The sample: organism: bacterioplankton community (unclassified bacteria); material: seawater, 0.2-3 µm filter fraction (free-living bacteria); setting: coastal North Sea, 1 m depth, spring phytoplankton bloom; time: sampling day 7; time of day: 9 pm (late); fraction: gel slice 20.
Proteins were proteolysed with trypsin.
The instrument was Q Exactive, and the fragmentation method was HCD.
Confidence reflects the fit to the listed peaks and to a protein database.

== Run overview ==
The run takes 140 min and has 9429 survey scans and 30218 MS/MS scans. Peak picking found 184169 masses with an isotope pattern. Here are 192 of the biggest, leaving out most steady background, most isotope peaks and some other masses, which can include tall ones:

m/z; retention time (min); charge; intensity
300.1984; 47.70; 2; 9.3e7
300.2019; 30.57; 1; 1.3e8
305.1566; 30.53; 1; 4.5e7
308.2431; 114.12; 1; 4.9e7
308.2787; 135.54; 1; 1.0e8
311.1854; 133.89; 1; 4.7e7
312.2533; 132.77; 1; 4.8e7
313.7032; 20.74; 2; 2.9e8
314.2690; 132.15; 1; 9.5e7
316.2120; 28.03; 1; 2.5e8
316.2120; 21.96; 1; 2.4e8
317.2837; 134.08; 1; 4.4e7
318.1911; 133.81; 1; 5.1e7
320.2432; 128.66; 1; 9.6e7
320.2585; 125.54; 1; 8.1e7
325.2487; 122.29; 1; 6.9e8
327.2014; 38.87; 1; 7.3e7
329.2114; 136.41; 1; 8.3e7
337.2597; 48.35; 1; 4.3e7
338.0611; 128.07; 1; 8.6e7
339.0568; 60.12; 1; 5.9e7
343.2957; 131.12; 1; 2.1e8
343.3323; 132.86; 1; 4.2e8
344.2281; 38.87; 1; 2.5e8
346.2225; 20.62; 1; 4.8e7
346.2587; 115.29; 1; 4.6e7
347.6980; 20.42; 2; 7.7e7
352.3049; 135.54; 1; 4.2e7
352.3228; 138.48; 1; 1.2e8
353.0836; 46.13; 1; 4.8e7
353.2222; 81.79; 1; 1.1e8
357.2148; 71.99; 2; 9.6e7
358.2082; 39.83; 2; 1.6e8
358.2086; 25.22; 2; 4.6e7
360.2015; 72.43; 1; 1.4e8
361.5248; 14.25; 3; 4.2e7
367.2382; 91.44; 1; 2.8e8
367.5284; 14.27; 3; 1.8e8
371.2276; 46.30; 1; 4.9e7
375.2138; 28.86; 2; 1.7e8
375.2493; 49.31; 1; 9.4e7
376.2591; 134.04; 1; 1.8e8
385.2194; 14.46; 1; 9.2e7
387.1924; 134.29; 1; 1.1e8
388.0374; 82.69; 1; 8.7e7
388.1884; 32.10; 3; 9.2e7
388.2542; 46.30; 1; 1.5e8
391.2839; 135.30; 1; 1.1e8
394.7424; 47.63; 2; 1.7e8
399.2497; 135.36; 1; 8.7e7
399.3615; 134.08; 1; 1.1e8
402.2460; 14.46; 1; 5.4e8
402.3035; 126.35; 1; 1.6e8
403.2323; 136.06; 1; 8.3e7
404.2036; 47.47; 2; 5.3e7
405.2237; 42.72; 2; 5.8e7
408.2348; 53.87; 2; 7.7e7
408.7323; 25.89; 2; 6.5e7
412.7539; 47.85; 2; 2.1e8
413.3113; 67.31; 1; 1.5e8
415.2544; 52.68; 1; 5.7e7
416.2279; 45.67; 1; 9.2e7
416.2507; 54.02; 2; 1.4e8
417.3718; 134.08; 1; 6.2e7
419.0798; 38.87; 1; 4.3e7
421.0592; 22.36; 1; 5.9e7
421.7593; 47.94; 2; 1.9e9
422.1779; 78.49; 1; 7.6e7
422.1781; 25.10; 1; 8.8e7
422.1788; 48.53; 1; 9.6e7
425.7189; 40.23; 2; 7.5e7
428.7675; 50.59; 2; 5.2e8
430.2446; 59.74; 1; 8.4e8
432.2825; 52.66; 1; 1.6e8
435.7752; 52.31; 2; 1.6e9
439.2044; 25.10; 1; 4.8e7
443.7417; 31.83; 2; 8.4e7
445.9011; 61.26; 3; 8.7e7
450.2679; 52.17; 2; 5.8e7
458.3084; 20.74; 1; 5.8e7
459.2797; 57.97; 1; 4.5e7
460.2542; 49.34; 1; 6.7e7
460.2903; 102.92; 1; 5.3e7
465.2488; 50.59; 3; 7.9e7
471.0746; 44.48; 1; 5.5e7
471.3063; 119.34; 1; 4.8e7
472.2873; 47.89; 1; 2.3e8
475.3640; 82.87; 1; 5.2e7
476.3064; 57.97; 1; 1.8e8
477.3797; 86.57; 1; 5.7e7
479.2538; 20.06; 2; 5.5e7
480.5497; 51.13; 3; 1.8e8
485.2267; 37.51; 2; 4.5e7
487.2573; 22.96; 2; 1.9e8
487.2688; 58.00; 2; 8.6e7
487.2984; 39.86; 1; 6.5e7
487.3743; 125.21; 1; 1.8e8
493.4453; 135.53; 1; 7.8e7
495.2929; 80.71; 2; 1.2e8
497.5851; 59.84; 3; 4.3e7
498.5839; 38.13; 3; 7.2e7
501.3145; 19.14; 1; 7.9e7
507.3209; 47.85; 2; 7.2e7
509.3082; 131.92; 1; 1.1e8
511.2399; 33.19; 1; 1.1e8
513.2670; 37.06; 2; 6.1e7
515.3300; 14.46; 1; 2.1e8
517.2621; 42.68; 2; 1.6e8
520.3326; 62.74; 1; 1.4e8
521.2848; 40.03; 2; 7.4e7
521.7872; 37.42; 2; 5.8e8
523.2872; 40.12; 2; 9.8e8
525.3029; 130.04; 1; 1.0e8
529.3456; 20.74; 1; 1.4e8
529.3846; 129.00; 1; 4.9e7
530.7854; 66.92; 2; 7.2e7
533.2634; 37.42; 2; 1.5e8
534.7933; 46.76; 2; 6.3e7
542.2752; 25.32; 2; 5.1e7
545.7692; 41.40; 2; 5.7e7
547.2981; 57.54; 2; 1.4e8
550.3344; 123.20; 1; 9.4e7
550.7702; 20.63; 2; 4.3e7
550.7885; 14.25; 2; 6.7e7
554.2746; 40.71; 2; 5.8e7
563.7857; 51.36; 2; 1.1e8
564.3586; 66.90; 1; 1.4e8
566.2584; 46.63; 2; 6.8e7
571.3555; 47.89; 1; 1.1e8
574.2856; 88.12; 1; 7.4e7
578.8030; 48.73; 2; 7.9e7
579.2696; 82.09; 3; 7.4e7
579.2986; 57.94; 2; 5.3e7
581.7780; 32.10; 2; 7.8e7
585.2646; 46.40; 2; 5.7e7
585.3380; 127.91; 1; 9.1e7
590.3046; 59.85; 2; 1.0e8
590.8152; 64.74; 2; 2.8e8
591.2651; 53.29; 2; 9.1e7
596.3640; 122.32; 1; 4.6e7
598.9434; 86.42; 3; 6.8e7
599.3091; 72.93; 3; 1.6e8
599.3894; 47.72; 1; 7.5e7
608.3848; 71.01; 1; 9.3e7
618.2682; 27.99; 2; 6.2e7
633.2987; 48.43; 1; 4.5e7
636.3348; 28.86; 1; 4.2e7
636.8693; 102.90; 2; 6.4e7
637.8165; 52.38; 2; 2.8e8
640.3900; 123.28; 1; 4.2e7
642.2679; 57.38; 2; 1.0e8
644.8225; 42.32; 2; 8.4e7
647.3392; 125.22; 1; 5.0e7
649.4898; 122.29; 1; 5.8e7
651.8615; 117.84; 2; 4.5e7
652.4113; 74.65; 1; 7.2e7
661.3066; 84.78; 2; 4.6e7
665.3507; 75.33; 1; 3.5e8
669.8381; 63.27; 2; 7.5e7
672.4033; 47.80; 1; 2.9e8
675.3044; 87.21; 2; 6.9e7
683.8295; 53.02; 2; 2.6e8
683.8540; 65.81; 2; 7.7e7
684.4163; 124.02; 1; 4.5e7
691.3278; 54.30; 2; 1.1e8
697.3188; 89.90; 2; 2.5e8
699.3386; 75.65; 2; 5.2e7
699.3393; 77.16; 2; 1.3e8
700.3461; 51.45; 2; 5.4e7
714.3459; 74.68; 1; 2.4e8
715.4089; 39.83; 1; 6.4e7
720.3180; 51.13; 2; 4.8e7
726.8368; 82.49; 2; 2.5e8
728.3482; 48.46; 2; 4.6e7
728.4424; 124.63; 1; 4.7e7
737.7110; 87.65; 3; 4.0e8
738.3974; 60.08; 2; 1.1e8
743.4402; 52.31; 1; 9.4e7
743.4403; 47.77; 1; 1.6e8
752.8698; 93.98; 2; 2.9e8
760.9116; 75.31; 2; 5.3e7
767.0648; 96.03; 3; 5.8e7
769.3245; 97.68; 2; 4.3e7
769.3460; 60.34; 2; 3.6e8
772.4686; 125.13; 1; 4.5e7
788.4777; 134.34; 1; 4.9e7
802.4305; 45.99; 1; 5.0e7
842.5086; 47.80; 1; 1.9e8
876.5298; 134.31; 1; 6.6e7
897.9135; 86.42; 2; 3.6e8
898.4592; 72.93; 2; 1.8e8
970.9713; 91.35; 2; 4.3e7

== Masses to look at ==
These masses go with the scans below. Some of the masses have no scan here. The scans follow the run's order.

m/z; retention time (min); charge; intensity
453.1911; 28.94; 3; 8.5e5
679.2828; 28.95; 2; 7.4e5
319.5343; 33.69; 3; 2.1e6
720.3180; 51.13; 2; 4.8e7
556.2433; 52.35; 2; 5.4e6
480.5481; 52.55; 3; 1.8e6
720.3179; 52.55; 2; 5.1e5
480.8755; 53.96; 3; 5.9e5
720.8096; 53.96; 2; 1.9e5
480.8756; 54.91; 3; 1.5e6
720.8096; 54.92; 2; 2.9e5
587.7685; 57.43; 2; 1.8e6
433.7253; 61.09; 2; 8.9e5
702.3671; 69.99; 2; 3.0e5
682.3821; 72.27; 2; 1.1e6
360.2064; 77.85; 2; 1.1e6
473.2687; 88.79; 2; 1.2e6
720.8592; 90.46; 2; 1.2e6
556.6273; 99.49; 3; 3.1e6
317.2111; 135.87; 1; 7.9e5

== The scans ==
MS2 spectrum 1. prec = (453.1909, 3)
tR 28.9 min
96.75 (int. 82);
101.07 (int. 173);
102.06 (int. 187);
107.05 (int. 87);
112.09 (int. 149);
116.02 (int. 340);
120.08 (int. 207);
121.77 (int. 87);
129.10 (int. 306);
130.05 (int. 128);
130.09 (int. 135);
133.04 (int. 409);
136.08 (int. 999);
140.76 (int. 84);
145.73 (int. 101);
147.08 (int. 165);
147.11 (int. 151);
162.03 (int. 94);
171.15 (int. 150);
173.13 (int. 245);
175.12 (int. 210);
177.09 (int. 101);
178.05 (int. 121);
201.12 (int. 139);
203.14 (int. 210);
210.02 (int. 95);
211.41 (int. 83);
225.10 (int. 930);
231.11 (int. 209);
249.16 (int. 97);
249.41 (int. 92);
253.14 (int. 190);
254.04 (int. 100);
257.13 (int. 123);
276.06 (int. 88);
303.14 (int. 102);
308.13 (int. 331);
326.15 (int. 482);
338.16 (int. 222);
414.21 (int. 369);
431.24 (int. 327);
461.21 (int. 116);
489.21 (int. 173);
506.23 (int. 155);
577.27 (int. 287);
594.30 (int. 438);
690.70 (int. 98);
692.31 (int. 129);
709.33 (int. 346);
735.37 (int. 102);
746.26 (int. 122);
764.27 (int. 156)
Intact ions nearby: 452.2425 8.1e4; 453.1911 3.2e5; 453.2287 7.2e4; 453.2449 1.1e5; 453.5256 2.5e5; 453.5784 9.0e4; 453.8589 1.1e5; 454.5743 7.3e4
Best match: SHTYC[+57.0215]DYRQQ
Chance of being right: 99%
Peak labels:
101.07  Q immonium
112.09  R-NH3 immonium
130.05  y1-NH3
133.04  C(cam) immonium
136.08  Y immonium
147.08  y1
225.10  b2
257.13  y2-H2O
308.13  b3-H2O
326.15  b3
414.21  y3-NH3
431.24  y3
461.21  a4
489.21  b4
577.27  y4-NH3
594.30  y4
692.31  y5-NH3
709.33  y5
746.26  b6-H2O
764.27  b6

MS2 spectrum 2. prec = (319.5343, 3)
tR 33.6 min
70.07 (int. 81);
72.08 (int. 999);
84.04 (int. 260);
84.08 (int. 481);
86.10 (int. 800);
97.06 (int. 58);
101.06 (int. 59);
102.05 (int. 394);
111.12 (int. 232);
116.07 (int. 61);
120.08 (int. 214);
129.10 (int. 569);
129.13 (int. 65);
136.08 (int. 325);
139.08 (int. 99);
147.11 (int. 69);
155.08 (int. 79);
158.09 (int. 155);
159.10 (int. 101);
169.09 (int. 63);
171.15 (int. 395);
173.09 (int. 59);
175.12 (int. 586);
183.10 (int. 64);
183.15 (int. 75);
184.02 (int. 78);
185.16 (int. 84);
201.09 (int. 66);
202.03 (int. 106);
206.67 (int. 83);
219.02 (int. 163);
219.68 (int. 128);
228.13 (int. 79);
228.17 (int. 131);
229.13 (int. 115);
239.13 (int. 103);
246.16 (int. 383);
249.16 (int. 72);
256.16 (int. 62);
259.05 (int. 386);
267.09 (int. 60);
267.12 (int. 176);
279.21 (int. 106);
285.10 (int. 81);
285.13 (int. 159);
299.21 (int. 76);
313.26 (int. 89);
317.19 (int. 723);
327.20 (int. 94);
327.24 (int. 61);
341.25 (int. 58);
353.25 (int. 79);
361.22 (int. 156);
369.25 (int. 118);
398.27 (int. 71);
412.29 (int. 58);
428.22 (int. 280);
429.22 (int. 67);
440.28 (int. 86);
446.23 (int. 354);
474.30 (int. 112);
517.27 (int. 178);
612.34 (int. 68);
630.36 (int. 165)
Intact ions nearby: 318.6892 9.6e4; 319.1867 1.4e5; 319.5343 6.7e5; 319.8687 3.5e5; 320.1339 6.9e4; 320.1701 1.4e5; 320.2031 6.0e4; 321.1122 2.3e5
Best match: unknown

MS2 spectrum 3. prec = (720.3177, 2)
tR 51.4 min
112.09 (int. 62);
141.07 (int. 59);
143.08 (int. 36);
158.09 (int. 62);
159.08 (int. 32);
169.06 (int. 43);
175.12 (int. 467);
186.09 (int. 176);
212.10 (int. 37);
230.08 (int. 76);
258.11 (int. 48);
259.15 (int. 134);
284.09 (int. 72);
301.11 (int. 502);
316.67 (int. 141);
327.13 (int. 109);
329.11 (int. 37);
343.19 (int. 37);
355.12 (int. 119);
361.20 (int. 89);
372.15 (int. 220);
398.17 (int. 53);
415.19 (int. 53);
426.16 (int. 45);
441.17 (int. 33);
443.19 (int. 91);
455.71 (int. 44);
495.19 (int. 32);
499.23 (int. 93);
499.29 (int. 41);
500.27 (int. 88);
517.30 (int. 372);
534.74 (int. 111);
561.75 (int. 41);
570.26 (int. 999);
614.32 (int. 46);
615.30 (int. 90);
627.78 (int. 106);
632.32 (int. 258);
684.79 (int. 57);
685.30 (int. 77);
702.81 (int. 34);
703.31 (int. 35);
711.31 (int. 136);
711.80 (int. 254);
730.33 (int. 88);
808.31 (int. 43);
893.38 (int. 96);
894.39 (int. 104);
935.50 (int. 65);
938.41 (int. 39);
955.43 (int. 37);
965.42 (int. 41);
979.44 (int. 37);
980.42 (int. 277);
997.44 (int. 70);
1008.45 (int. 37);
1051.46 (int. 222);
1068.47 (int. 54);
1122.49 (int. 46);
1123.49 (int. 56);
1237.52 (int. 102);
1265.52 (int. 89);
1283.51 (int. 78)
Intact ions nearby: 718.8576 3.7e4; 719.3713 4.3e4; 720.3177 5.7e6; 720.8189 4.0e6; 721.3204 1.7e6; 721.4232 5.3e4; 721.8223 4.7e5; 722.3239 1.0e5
Best match: ANDAASYDDWRR
Chance of being right: 99%
Peak labels:
112.09  R-NH3 immonium
141.07  int(AS-H2O)
143.08  int(AA)
158.09  a2
159.08  int(AS)
169.06  b2-NH3
175.12  y1
186.09  b2
230.08  int(ND)
258.11  int(DAA)
284.09  b3-NH3
301.11  b3
343.19  int(WR)
355.12  b4-NH3
372.15  b4
415.19  a5
426.16  b5-NH3
443.19  b5
455.71  y6++
499.23  y7++
499.29  y3-H2O
500.27  y3-NH3
517.30  y3
534.74  y8++
561.75  y9-NH3++
570.26  y9++
614.32  y4-H2O
615.30  y4-NH3
627.78  y10++
632.32  y4
684.79  y11++
685.30  y11++ iso1
711.31  precursor-H2O++
711.80  precursor-NH3++
730.33  y5-NH3
808.31  b8
893.38  y6-NH3
894.39  y6-NH3 iso1
979.44  y7-H2O
980.42  y7-NH3
997.44  y7
1051.46  y8-NH3
1068.47  y8
1122.49  y9-NH3
1123.49  y9-NH3 iso1
1237.52  y10-NH3
1265.52  b11

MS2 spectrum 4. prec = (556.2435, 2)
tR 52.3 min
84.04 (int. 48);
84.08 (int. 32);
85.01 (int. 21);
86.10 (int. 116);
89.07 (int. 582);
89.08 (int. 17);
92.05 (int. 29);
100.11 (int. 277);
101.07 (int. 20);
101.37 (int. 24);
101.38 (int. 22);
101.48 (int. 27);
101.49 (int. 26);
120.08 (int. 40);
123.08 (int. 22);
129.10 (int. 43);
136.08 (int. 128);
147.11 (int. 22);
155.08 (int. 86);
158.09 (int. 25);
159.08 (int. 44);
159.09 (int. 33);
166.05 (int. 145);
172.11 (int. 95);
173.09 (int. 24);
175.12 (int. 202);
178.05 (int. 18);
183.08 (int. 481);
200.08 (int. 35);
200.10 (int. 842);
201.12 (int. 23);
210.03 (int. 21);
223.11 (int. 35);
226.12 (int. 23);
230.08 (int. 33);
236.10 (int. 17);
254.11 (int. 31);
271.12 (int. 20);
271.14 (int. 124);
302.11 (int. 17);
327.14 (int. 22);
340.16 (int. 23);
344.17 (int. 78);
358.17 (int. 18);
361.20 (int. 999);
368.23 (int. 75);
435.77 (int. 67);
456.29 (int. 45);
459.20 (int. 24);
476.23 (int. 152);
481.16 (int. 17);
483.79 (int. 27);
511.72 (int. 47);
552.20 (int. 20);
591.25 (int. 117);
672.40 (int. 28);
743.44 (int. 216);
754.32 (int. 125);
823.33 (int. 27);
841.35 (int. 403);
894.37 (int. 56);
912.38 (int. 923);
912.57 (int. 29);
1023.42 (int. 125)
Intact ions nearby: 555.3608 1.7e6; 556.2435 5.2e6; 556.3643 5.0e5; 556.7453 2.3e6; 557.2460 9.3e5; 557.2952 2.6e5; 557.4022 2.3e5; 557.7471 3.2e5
Best match: AQASYDDWR
Chance of being right: 99%
Peak labels:
84.04  Q-NH3 immonium
101.07  Q immonium
136.08  Y immonium
158.09  y1-NH3
159.08  int(AS)
159.09  W immonium
172.11  a2
175.12  y1
183.08  b2-NH3
200.10  b2
254.11  b3-NH3
271.14  b3
302.11  int(DW)
340.16  b4-H2O
344.17  y2-NH3
358.17  b4
361.20  y2
459.20  y3-NH3
476.23  y3
511.72  y8-H2O++
591.25  y4
754.32  y5
823.33  y6-H2O
841.35  y6
894.37  y7-H2O
912.38  y7
1023.42  y8-NH3

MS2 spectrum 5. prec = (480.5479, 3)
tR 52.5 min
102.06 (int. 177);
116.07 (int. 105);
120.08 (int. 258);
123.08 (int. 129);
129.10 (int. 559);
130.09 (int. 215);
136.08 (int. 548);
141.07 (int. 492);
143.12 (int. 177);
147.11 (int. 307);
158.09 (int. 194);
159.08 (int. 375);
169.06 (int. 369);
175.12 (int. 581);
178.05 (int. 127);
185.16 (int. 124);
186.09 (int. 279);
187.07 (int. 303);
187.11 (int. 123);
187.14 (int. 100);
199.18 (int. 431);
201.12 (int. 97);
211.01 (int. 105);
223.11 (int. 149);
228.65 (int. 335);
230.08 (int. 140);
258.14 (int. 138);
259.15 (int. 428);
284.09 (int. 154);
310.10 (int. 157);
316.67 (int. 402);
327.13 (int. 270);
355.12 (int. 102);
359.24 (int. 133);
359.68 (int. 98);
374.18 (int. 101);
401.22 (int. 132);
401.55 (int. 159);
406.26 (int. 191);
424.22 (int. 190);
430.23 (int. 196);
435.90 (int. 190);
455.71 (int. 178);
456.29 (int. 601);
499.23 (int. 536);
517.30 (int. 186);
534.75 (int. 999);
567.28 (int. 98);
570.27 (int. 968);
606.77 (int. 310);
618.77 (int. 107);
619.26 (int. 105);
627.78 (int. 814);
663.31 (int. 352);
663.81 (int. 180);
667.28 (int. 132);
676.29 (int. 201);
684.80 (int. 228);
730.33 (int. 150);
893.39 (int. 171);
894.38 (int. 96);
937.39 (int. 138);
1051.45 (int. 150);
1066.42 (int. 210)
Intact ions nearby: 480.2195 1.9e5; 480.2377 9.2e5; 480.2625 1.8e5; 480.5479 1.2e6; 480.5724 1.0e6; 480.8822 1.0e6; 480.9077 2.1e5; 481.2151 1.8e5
The same neutral mass as scan 3, at another charge. Recurring here: scan 3's y1, y3, y6++, y7++, y8++, y9++, y10++ and y11++.
Best match: ANDAASYDDWRR
Chance of being right: 99%
Peak labels:
136.08  Y immonium
141.07  int(AS-H2O)
158.09  a2
159.08  int(AS)
169.06  b2-NH3
175.12  y1
186.09  b2
187.07  int(DA)
230.08  int(ND)
259.15  y3++
284.09  b3-NH3
316.67  y4++
355.12  b4-NH3
374.18  y5++
455.71  y6++
499.23  y7++
517.30  y3
534.75  y8++
570.27  y9++
618.77  y10-H2O++
619.26  y10-NH3++
627.78  y10++
676.29  y11-NH3++
684.80  y11++
730.33  y5-NH3
893.39  y6-NH3
1051.45  y8-NH3

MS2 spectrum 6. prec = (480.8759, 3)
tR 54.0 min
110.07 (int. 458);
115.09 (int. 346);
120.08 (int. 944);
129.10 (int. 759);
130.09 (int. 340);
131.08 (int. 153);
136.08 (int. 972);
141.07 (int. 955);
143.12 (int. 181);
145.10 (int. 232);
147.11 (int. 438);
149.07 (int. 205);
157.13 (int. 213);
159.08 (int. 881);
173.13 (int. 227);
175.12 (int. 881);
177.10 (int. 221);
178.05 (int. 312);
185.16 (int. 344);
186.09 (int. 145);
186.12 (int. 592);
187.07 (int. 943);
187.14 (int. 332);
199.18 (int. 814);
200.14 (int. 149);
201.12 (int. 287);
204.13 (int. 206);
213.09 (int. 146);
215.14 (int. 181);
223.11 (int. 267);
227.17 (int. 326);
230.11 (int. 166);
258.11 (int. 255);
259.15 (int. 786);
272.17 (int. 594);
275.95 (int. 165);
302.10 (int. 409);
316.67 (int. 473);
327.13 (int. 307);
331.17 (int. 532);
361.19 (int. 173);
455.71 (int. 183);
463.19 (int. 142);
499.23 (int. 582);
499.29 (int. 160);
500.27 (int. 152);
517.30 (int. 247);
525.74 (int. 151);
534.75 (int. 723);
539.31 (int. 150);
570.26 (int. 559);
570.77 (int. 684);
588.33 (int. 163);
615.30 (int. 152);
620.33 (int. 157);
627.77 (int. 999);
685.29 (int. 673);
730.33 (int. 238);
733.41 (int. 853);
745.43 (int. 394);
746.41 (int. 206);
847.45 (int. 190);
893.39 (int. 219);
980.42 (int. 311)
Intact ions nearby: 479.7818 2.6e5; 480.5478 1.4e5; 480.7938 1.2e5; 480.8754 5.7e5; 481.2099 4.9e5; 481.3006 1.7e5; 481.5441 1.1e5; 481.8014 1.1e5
Relative to scan 5, this peptide measures about 0.98 Da heavier. Recurring here: that scan's y3, y3++, y4++, y6++, y7++, y8++, y9++ and y10++. Shifted by that mass, divided by the ion's charge: that scan's b2 to 187.07, y11++ to 685.29.
Best match: AN[+0.9840]DAASYDDWRR
Chance of being right: 99%
Peak labels:
136.08  Y immonium
159.08  a2
175.12  y1
187.07  b2
230.11  int(AAS)
258.11  int(DAA)
259.15  y3++
302.10  b3
316.67  y4++
455.71  y6++
499.23  y7++
500.27  y3-NH3
517.30  y3
525.74  y8-H2O++
534.75  y8++
570.26  y9++
570.77  y9++ iso1
615.30  y4-NH3
627.77  y10++
685.29  y11++
730.33  y5-NH3
893.39  y6-NH3
980.42  y7-NH3

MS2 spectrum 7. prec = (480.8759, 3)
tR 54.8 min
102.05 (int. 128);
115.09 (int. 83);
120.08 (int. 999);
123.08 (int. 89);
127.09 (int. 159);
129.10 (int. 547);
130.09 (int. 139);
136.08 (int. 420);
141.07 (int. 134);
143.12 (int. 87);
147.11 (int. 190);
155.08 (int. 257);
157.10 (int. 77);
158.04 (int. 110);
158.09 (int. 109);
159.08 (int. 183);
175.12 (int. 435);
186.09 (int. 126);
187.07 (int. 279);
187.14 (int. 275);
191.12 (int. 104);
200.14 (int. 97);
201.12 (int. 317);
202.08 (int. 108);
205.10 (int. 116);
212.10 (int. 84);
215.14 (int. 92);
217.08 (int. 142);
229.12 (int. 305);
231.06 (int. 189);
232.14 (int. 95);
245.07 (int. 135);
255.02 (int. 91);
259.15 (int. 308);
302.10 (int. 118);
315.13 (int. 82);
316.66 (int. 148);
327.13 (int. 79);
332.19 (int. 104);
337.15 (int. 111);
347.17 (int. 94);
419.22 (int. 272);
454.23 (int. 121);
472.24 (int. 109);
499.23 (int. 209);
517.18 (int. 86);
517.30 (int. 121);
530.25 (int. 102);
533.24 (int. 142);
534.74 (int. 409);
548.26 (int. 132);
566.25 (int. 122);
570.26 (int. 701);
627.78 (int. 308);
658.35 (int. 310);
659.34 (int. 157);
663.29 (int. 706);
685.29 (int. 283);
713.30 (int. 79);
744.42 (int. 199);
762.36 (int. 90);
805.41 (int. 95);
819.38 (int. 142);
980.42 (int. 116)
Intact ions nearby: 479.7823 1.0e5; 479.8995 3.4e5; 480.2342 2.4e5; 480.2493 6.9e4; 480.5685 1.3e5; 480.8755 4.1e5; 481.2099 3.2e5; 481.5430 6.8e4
The same precursor as scan 6. Recurring here: scan 6's y3, y3++, y4++, y7++, y8++, y9++, y10++ and y11++.
Best match: AN[+0.9840]DAASYDDWRR
Chance of being right: 99%
Peak labels:
136.08  Y immonium
158.09  y1-NH3
159.08  a2
175.12  y1
187.07  b2
259.15  y3++
302.10  b3
316.66  y4++
499.23  y7++
517.30  y3
534.74  y8++
570.26  y9++
627.78  y10++
685.29  y11++
980.42  y7-NH3

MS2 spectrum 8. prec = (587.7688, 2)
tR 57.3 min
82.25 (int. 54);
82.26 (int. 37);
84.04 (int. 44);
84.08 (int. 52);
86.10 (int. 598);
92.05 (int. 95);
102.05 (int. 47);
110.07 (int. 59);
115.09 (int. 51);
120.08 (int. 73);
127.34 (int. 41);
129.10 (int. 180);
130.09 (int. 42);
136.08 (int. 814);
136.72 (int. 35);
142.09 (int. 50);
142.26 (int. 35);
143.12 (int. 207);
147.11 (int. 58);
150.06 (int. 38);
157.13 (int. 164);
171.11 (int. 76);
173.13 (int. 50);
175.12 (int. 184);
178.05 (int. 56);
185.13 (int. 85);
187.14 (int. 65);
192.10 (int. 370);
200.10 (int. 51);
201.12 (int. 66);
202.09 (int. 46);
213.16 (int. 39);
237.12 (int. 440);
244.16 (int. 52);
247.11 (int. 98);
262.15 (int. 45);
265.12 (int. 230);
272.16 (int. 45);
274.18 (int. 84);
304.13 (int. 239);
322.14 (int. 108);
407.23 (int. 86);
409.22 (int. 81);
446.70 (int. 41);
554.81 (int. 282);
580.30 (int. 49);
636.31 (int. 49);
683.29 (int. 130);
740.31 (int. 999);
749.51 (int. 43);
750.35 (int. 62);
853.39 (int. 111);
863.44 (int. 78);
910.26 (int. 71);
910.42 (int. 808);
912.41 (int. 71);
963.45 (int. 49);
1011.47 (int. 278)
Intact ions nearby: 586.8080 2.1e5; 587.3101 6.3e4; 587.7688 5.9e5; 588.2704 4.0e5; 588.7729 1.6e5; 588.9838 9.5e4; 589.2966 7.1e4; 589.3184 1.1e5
Best match: YTGIGNC[+57.0215]FSR
Chance of being right: 99%
Peak labels:
86.10  L/I immonium
120.08  F immonium
136.08  Y immonium
143.12  int(GI-CO)
171.11  int(GI)
175.12  y1
237.12  a2
247.11  b2-H2O
262.15  y2
265.12  b2
272.16  int(TGI)
304.13  b3-H2O
322.14  b3
409.22  y3
446.70  y8-H2O++
683.29  y5
740.31  y6
853.39  y7
910.42  y8
1011.47  y9

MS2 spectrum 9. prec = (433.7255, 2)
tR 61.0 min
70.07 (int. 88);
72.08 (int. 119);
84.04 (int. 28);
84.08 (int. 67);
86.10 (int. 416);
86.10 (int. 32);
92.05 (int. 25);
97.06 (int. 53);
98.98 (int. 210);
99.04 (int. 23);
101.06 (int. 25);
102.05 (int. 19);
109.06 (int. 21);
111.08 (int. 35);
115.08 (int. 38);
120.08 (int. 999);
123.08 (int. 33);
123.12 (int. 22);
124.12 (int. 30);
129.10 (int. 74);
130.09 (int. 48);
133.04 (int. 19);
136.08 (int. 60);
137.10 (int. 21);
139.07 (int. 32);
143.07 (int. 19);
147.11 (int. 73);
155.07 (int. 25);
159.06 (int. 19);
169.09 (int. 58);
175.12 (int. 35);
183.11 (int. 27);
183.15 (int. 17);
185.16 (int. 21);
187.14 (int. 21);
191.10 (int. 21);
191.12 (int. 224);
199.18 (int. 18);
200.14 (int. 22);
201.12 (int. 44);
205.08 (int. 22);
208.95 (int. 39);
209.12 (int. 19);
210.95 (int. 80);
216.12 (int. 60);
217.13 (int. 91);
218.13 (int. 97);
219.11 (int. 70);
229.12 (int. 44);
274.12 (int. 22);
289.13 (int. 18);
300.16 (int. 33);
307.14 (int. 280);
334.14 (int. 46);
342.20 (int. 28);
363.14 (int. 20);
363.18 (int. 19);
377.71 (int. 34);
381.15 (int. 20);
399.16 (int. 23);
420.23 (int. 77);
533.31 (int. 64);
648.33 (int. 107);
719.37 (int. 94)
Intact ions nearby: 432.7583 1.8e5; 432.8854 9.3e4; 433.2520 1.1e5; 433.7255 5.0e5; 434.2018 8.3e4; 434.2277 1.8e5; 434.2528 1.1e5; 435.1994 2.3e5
Best match: FADLLC[+57.0215]K
Chance of being right: 99%
Peak labels:
84.08  K-NH3 immonium
86.10  L/I immonium
120.08  F immonium
129.10  y1-H2O
130.09  y1-NH3
133.04  C(cam) immonium
147.11  y1
191.12  a2
201.12  int(DL-CO)
219.11  b2
229.12  int(DL)
274.12  int(LC[+57.0215])
289.13  y2-H2O
300.16  int(ADL)
307.14  y2
334.14  b3
342.20  int(DLL)
420.23  y3
533.31  y4
648.33  y5
719.37  y6

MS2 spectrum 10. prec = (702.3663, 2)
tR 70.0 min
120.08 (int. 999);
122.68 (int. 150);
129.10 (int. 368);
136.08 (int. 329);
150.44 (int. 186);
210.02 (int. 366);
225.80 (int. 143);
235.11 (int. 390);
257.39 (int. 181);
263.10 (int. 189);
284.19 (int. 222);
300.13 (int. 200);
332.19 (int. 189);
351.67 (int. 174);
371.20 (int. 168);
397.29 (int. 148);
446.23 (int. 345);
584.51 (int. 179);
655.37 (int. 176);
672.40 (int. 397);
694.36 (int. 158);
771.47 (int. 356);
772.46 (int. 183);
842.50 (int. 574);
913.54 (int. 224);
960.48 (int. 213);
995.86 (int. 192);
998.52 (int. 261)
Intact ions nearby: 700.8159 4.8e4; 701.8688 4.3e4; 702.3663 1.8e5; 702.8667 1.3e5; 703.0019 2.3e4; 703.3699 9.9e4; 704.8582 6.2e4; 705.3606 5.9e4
Best match: FDNNAAVLLNANK
Chance of being right: 99%
Peak labels:
120.08  F immonium
129.10  y1-H2O
235.11  a2
263.10  b2
284.19  int(AVL)
300.13  int(NNA)
332.19  y3
446.23  y4
655.37  y6-NH3
672.40  y6
771.47  y7
842.50  y8
913.54  y9

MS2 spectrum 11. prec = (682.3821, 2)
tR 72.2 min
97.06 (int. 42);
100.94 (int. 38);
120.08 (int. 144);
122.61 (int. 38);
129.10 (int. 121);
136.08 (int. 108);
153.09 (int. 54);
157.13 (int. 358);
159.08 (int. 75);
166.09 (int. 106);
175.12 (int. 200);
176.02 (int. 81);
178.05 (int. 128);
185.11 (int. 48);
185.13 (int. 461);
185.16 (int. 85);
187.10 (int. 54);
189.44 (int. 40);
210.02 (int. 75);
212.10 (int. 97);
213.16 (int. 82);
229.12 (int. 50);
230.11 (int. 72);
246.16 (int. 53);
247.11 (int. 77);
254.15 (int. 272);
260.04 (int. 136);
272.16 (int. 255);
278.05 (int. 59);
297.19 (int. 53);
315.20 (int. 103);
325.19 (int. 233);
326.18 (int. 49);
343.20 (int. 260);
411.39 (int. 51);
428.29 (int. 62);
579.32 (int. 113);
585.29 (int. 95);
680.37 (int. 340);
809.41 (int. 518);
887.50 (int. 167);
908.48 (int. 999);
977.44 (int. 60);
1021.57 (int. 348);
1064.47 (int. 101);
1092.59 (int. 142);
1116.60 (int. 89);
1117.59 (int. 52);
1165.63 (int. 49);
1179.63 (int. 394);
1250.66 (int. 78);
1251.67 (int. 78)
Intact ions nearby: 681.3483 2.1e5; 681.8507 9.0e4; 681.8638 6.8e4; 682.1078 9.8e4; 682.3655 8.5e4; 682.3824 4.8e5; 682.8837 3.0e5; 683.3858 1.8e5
Best match: KE[+14.0157]ALRNHQTPR
Chance of being right: 65%
Not ruled out: LASSFSVEAILAR (20%)
Peak labels (first sequence):
175.12  y1
254.15  b2-H2O
272.16  b2
315.20  a3
325.19  b3-H2O
343.20  b3
908.48  y7
1021.57  y8
1092.59  b9

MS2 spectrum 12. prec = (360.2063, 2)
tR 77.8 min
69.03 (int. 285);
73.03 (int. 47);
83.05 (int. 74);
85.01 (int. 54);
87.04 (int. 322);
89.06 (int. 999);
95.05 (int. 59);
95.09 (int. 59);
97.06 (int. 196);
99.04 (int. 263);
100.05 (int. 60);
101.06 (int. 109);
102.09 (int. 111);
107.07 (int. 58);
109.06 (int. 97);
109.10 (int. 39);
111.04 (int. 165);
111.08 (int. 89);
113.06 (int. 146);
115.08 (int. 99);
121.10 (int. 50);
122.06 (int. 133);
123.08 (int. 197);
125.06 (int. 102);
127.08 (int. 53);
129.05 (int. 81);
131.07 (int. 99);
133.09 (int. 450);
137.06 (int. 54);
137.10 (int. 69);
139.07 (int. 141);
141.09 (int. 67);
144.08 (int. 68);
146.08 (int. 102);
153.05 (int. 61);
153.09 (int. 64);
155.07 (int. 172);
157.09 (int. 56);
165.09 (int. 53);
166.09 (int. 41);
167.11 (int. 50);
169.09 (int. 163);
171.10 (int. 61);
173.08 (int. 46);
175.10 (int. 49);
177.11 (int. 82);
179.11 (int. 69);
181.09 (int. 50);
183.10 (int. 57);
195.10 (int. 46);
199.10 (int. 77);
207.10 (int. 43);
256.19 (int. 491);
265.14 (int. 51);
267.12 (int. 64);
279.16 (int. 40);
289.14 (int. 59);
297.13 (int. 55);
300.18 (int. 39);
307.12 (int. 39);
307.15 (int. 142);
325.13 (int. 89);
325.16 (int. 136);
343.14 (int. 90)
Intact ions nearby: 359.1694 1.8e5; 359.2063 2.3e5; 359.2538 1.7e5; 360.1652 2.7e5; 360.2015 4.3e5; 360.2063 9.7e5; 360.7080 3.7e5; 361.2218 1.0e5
Best match: no peptide assigned

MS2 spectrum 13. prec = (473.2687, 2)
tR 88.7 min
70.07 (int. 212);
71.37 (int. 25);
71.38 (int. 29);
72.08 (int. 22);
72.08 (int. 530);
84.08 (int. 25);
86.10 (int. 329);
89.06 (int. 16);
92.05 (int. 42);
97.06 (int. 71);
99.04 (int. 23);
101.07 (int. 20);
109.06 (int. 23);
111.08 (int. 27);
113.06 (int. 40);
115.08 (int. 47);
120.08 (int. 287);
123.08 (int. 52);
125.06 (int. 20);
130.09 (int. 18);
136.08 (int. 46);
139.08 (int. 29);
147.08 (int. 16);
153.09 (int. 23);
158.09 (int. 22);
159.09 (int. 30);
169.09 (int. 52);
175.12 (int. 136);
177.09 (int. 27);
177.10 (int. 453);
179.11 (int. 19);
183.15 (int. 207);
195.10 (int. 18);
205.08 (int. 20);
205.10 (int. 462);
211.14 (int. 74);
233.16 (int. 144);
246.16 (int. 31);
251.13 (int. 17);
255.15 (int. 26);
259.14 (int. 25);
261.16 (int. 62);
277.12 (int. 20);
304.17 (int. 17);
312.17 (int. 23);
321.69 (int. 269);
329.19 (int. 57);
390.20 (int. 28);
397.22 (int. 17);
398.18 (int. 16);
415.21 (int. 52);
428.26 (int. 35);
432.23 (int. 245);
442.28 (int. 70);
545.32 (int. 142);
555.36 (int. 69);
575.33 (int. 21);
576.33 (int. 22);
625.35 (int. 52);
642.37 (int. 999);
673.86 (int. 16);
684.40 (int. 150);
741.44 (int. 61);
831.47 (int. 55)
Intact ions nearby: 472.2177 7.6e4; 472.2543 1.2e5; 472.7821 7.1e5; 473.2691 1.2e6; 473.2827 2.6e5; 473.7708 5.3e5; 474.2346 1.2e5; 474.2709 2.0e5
Best match: GFVPIWAR
Chance of being right: 99%
Peak labels:
70.07  P immonium
72.08  V immonium
86.10  L/I immonium
120.08  F immonium
158.09  y1-NH3
159.09  W immonium
175.12  y1
177.10  a2
183.15  int(PI-CO)
205.10  b2
211.14  int(PI)
246.16  y2
304.17  b3
321.69  y5++
397.22  int(PIW)
415.21  y3-NH3
432.23  y3
545.32  y4
625.35  y5-NH3
642.37  y5
741.44  y6

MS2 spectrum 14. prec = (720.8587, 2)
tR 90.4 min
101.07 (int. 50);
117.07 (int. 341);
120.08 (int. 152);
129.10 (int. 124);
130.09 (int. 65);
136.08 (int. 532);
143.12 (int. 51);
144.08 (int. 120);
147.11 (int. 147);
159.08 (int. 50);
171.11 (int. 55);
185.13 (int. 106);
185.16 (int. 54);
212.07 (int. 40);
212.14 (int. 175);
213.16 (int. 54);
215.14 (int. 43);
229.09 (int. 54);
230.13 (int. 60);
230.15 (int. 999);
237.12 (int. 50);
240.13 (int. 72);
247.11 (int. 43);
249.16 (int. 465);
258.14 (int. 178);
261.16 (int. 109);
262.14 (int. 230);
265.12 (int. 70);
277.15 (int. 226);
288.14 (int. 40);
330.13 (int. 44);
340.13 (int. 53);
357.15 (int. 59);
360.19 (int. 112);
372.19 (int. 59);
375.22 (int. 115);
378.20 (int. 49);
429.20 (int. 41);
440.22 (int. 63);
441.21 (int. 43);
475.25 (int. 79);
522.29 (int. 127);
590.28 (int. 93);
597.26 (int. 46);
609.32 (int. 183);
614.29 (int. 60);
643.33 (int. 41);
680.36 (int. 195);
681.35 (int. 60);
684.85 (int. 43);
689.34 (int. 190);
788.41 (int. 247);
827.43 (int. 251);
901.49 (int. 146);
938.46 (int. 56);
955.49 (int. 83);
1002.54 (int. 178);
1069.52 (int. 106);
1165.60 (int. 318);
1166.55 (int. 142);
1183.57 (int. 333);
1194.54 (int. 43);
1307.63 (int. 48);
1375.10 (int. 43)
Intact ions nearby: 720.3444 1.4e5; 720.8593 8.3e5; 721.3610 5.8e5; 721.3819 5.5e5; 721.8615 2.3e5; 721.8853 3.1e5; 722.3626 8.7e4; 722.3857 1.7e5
Best match: unknown

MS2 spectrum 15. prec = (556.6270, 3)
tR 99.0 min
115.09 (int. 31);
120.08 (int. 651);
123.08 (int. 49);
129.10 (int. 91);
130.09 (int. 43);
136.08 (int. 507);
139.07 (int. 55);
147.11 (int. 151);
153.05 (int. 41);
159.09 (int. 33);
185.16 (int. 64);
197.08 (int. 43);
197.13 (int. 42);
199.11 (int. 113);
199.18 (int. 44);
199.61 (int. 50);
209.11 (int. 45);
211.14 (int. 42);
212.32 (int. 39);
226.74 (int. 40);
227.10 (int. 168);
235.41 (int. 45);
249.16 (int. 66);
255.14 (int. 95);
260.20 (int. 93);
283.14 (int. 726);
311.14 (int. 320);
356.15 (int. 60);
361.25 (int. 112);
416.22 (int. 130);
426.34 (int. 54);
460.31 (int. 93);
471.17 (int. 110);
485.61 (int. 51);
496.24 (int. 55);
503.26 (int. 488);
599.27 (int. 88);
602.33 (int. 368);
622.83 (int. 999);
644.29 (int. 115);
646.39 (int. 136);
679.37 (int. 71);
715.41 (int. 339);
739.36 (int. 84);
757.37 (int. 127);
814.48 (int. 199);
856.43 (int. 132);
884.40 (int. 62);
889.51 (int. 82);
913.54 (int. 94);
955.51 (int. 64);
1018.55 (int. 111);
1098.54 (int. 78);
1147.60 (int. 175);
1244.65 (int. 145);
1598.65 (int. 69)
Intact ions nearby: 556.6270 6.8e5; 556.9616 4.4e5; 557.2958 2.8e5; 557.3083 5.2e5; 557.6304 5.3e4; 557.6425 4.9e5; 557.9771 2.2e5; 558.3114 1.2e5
Best match: FYIPEEDKWVTLK
Chance of being right: 99%
Peak labels:
120.08  F immonium
129.10  y1-H2O
130.09  y1-NH3
136.08  Y immonium
147.11  y1
159.09  W immonium
199.11  int(PE-CO)
211.14  int(IP)
227.10  int(PE)
260.20  y2
283.14  a2
311.14  b2
356.15  int(PEE)
361.25  y3
460.31  y4
471.17  int(PEED)
503.26  b4-H2O
599.27  int(PEEDK)
622.83  y10++
646.39  y5
679.37  y11++
889.51  y7
1018.55  y8
1147.60  y9
1244.65  y10

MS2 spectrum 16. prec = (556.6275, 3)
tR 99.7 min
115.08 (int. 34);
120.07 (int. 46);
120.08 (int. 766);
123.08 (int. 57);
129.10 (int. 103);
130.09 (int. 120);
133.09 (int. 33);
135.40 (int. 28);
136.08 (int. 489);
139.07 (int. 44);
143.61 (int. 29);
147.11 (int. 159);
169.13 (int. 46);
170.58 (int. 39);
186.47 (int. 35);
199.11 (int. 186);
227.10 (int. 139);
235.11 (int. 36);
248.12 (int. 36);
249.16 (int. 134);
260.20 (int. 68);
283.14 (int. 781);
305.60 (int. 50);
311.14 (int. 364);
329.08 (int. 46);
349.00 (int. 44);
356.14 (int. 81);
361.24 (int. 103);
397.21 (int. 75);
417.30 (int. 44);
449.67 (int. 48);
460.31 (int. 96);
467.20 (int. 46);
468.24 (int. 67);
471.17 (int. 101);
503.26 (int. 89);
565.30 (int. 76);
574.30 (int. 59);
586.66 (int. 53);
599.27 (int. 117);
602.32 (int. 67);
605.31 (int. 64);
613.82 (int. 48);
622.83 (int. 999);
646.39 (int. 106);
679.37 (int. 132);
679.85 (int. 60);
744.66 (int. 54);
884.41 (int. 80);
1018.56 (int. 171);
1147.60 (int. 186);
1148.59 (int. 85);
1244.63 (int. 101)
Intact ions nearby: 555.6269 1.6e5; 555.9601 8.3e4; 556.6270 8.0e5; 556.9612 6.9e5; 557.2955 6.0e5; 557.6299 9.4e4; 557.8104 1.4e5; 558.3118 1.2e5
Same precursor as scan 15. The peaks in common include that scan's y2, y3, y4, y5, y8, y9, y10++ and y11++.
Best match: FYIPEEDKWVTLK
Chance of being right: 99%
Peak labels:
120.08  F immonium
129.10  y1-H2O
130.09  y1-NH3
136.08  Y immonium
147.11  y1
199.11  int(PE-CO)
227.10  int(PE)
260.20  y2
283.14  a2
311.14  b2
356.14  int(PEE)
361.24  y3
460.31  y4
471.17  int(PEED)
503.26  b4-H2O
565.30  y9-H2O++
574.30  y9++
599.27  int(PEEDK)
613.82  y10-H2O++
622.83  y10++
646.39  y5
679.37  y11++
1018.56  y8
1147.60  y9

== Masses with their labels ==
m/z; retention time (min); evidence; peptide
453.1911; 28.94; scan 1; SHTYC[+57.0215]DYRQQ
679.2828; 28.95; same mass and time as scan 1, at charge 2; SHTYC[+57.0215]DYRQQ
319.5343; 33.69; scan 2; unlabelled
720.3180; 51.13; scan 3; ANDAASYDDWRR
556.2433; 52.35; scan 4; AQASYDDWR
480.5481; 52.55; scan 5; ANDAASYDDWRR
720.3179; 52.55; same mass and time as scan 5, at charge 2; ANDAASYDDWRR
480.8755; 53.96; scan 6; AN[+0.9840]DAASYDDWRR
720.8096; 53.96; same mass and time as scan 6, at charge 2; AN[+0.9840]DAASYDDWRR
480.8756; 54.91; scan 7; AN[+0.9840]DAASYDDWRR
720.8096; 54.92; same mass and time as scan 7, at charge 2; AN[+0.9840]DAASYDDWRR
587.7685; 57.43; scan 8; YTGIGNC[+57.0215]FSR
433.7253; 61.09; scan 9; FADLLC[+57.0215]K
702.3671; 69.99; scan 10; FDNNAAVLLNANK
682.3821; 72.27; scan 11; KE[+14.0157]ALRNHQTPR (uncertain)
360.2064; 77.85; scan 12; unlabelled
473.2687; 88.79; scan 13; GFVPIWAR
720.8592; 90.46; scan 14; unlabelled
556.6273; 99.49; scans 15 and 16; FYIPEEDKWVTLK
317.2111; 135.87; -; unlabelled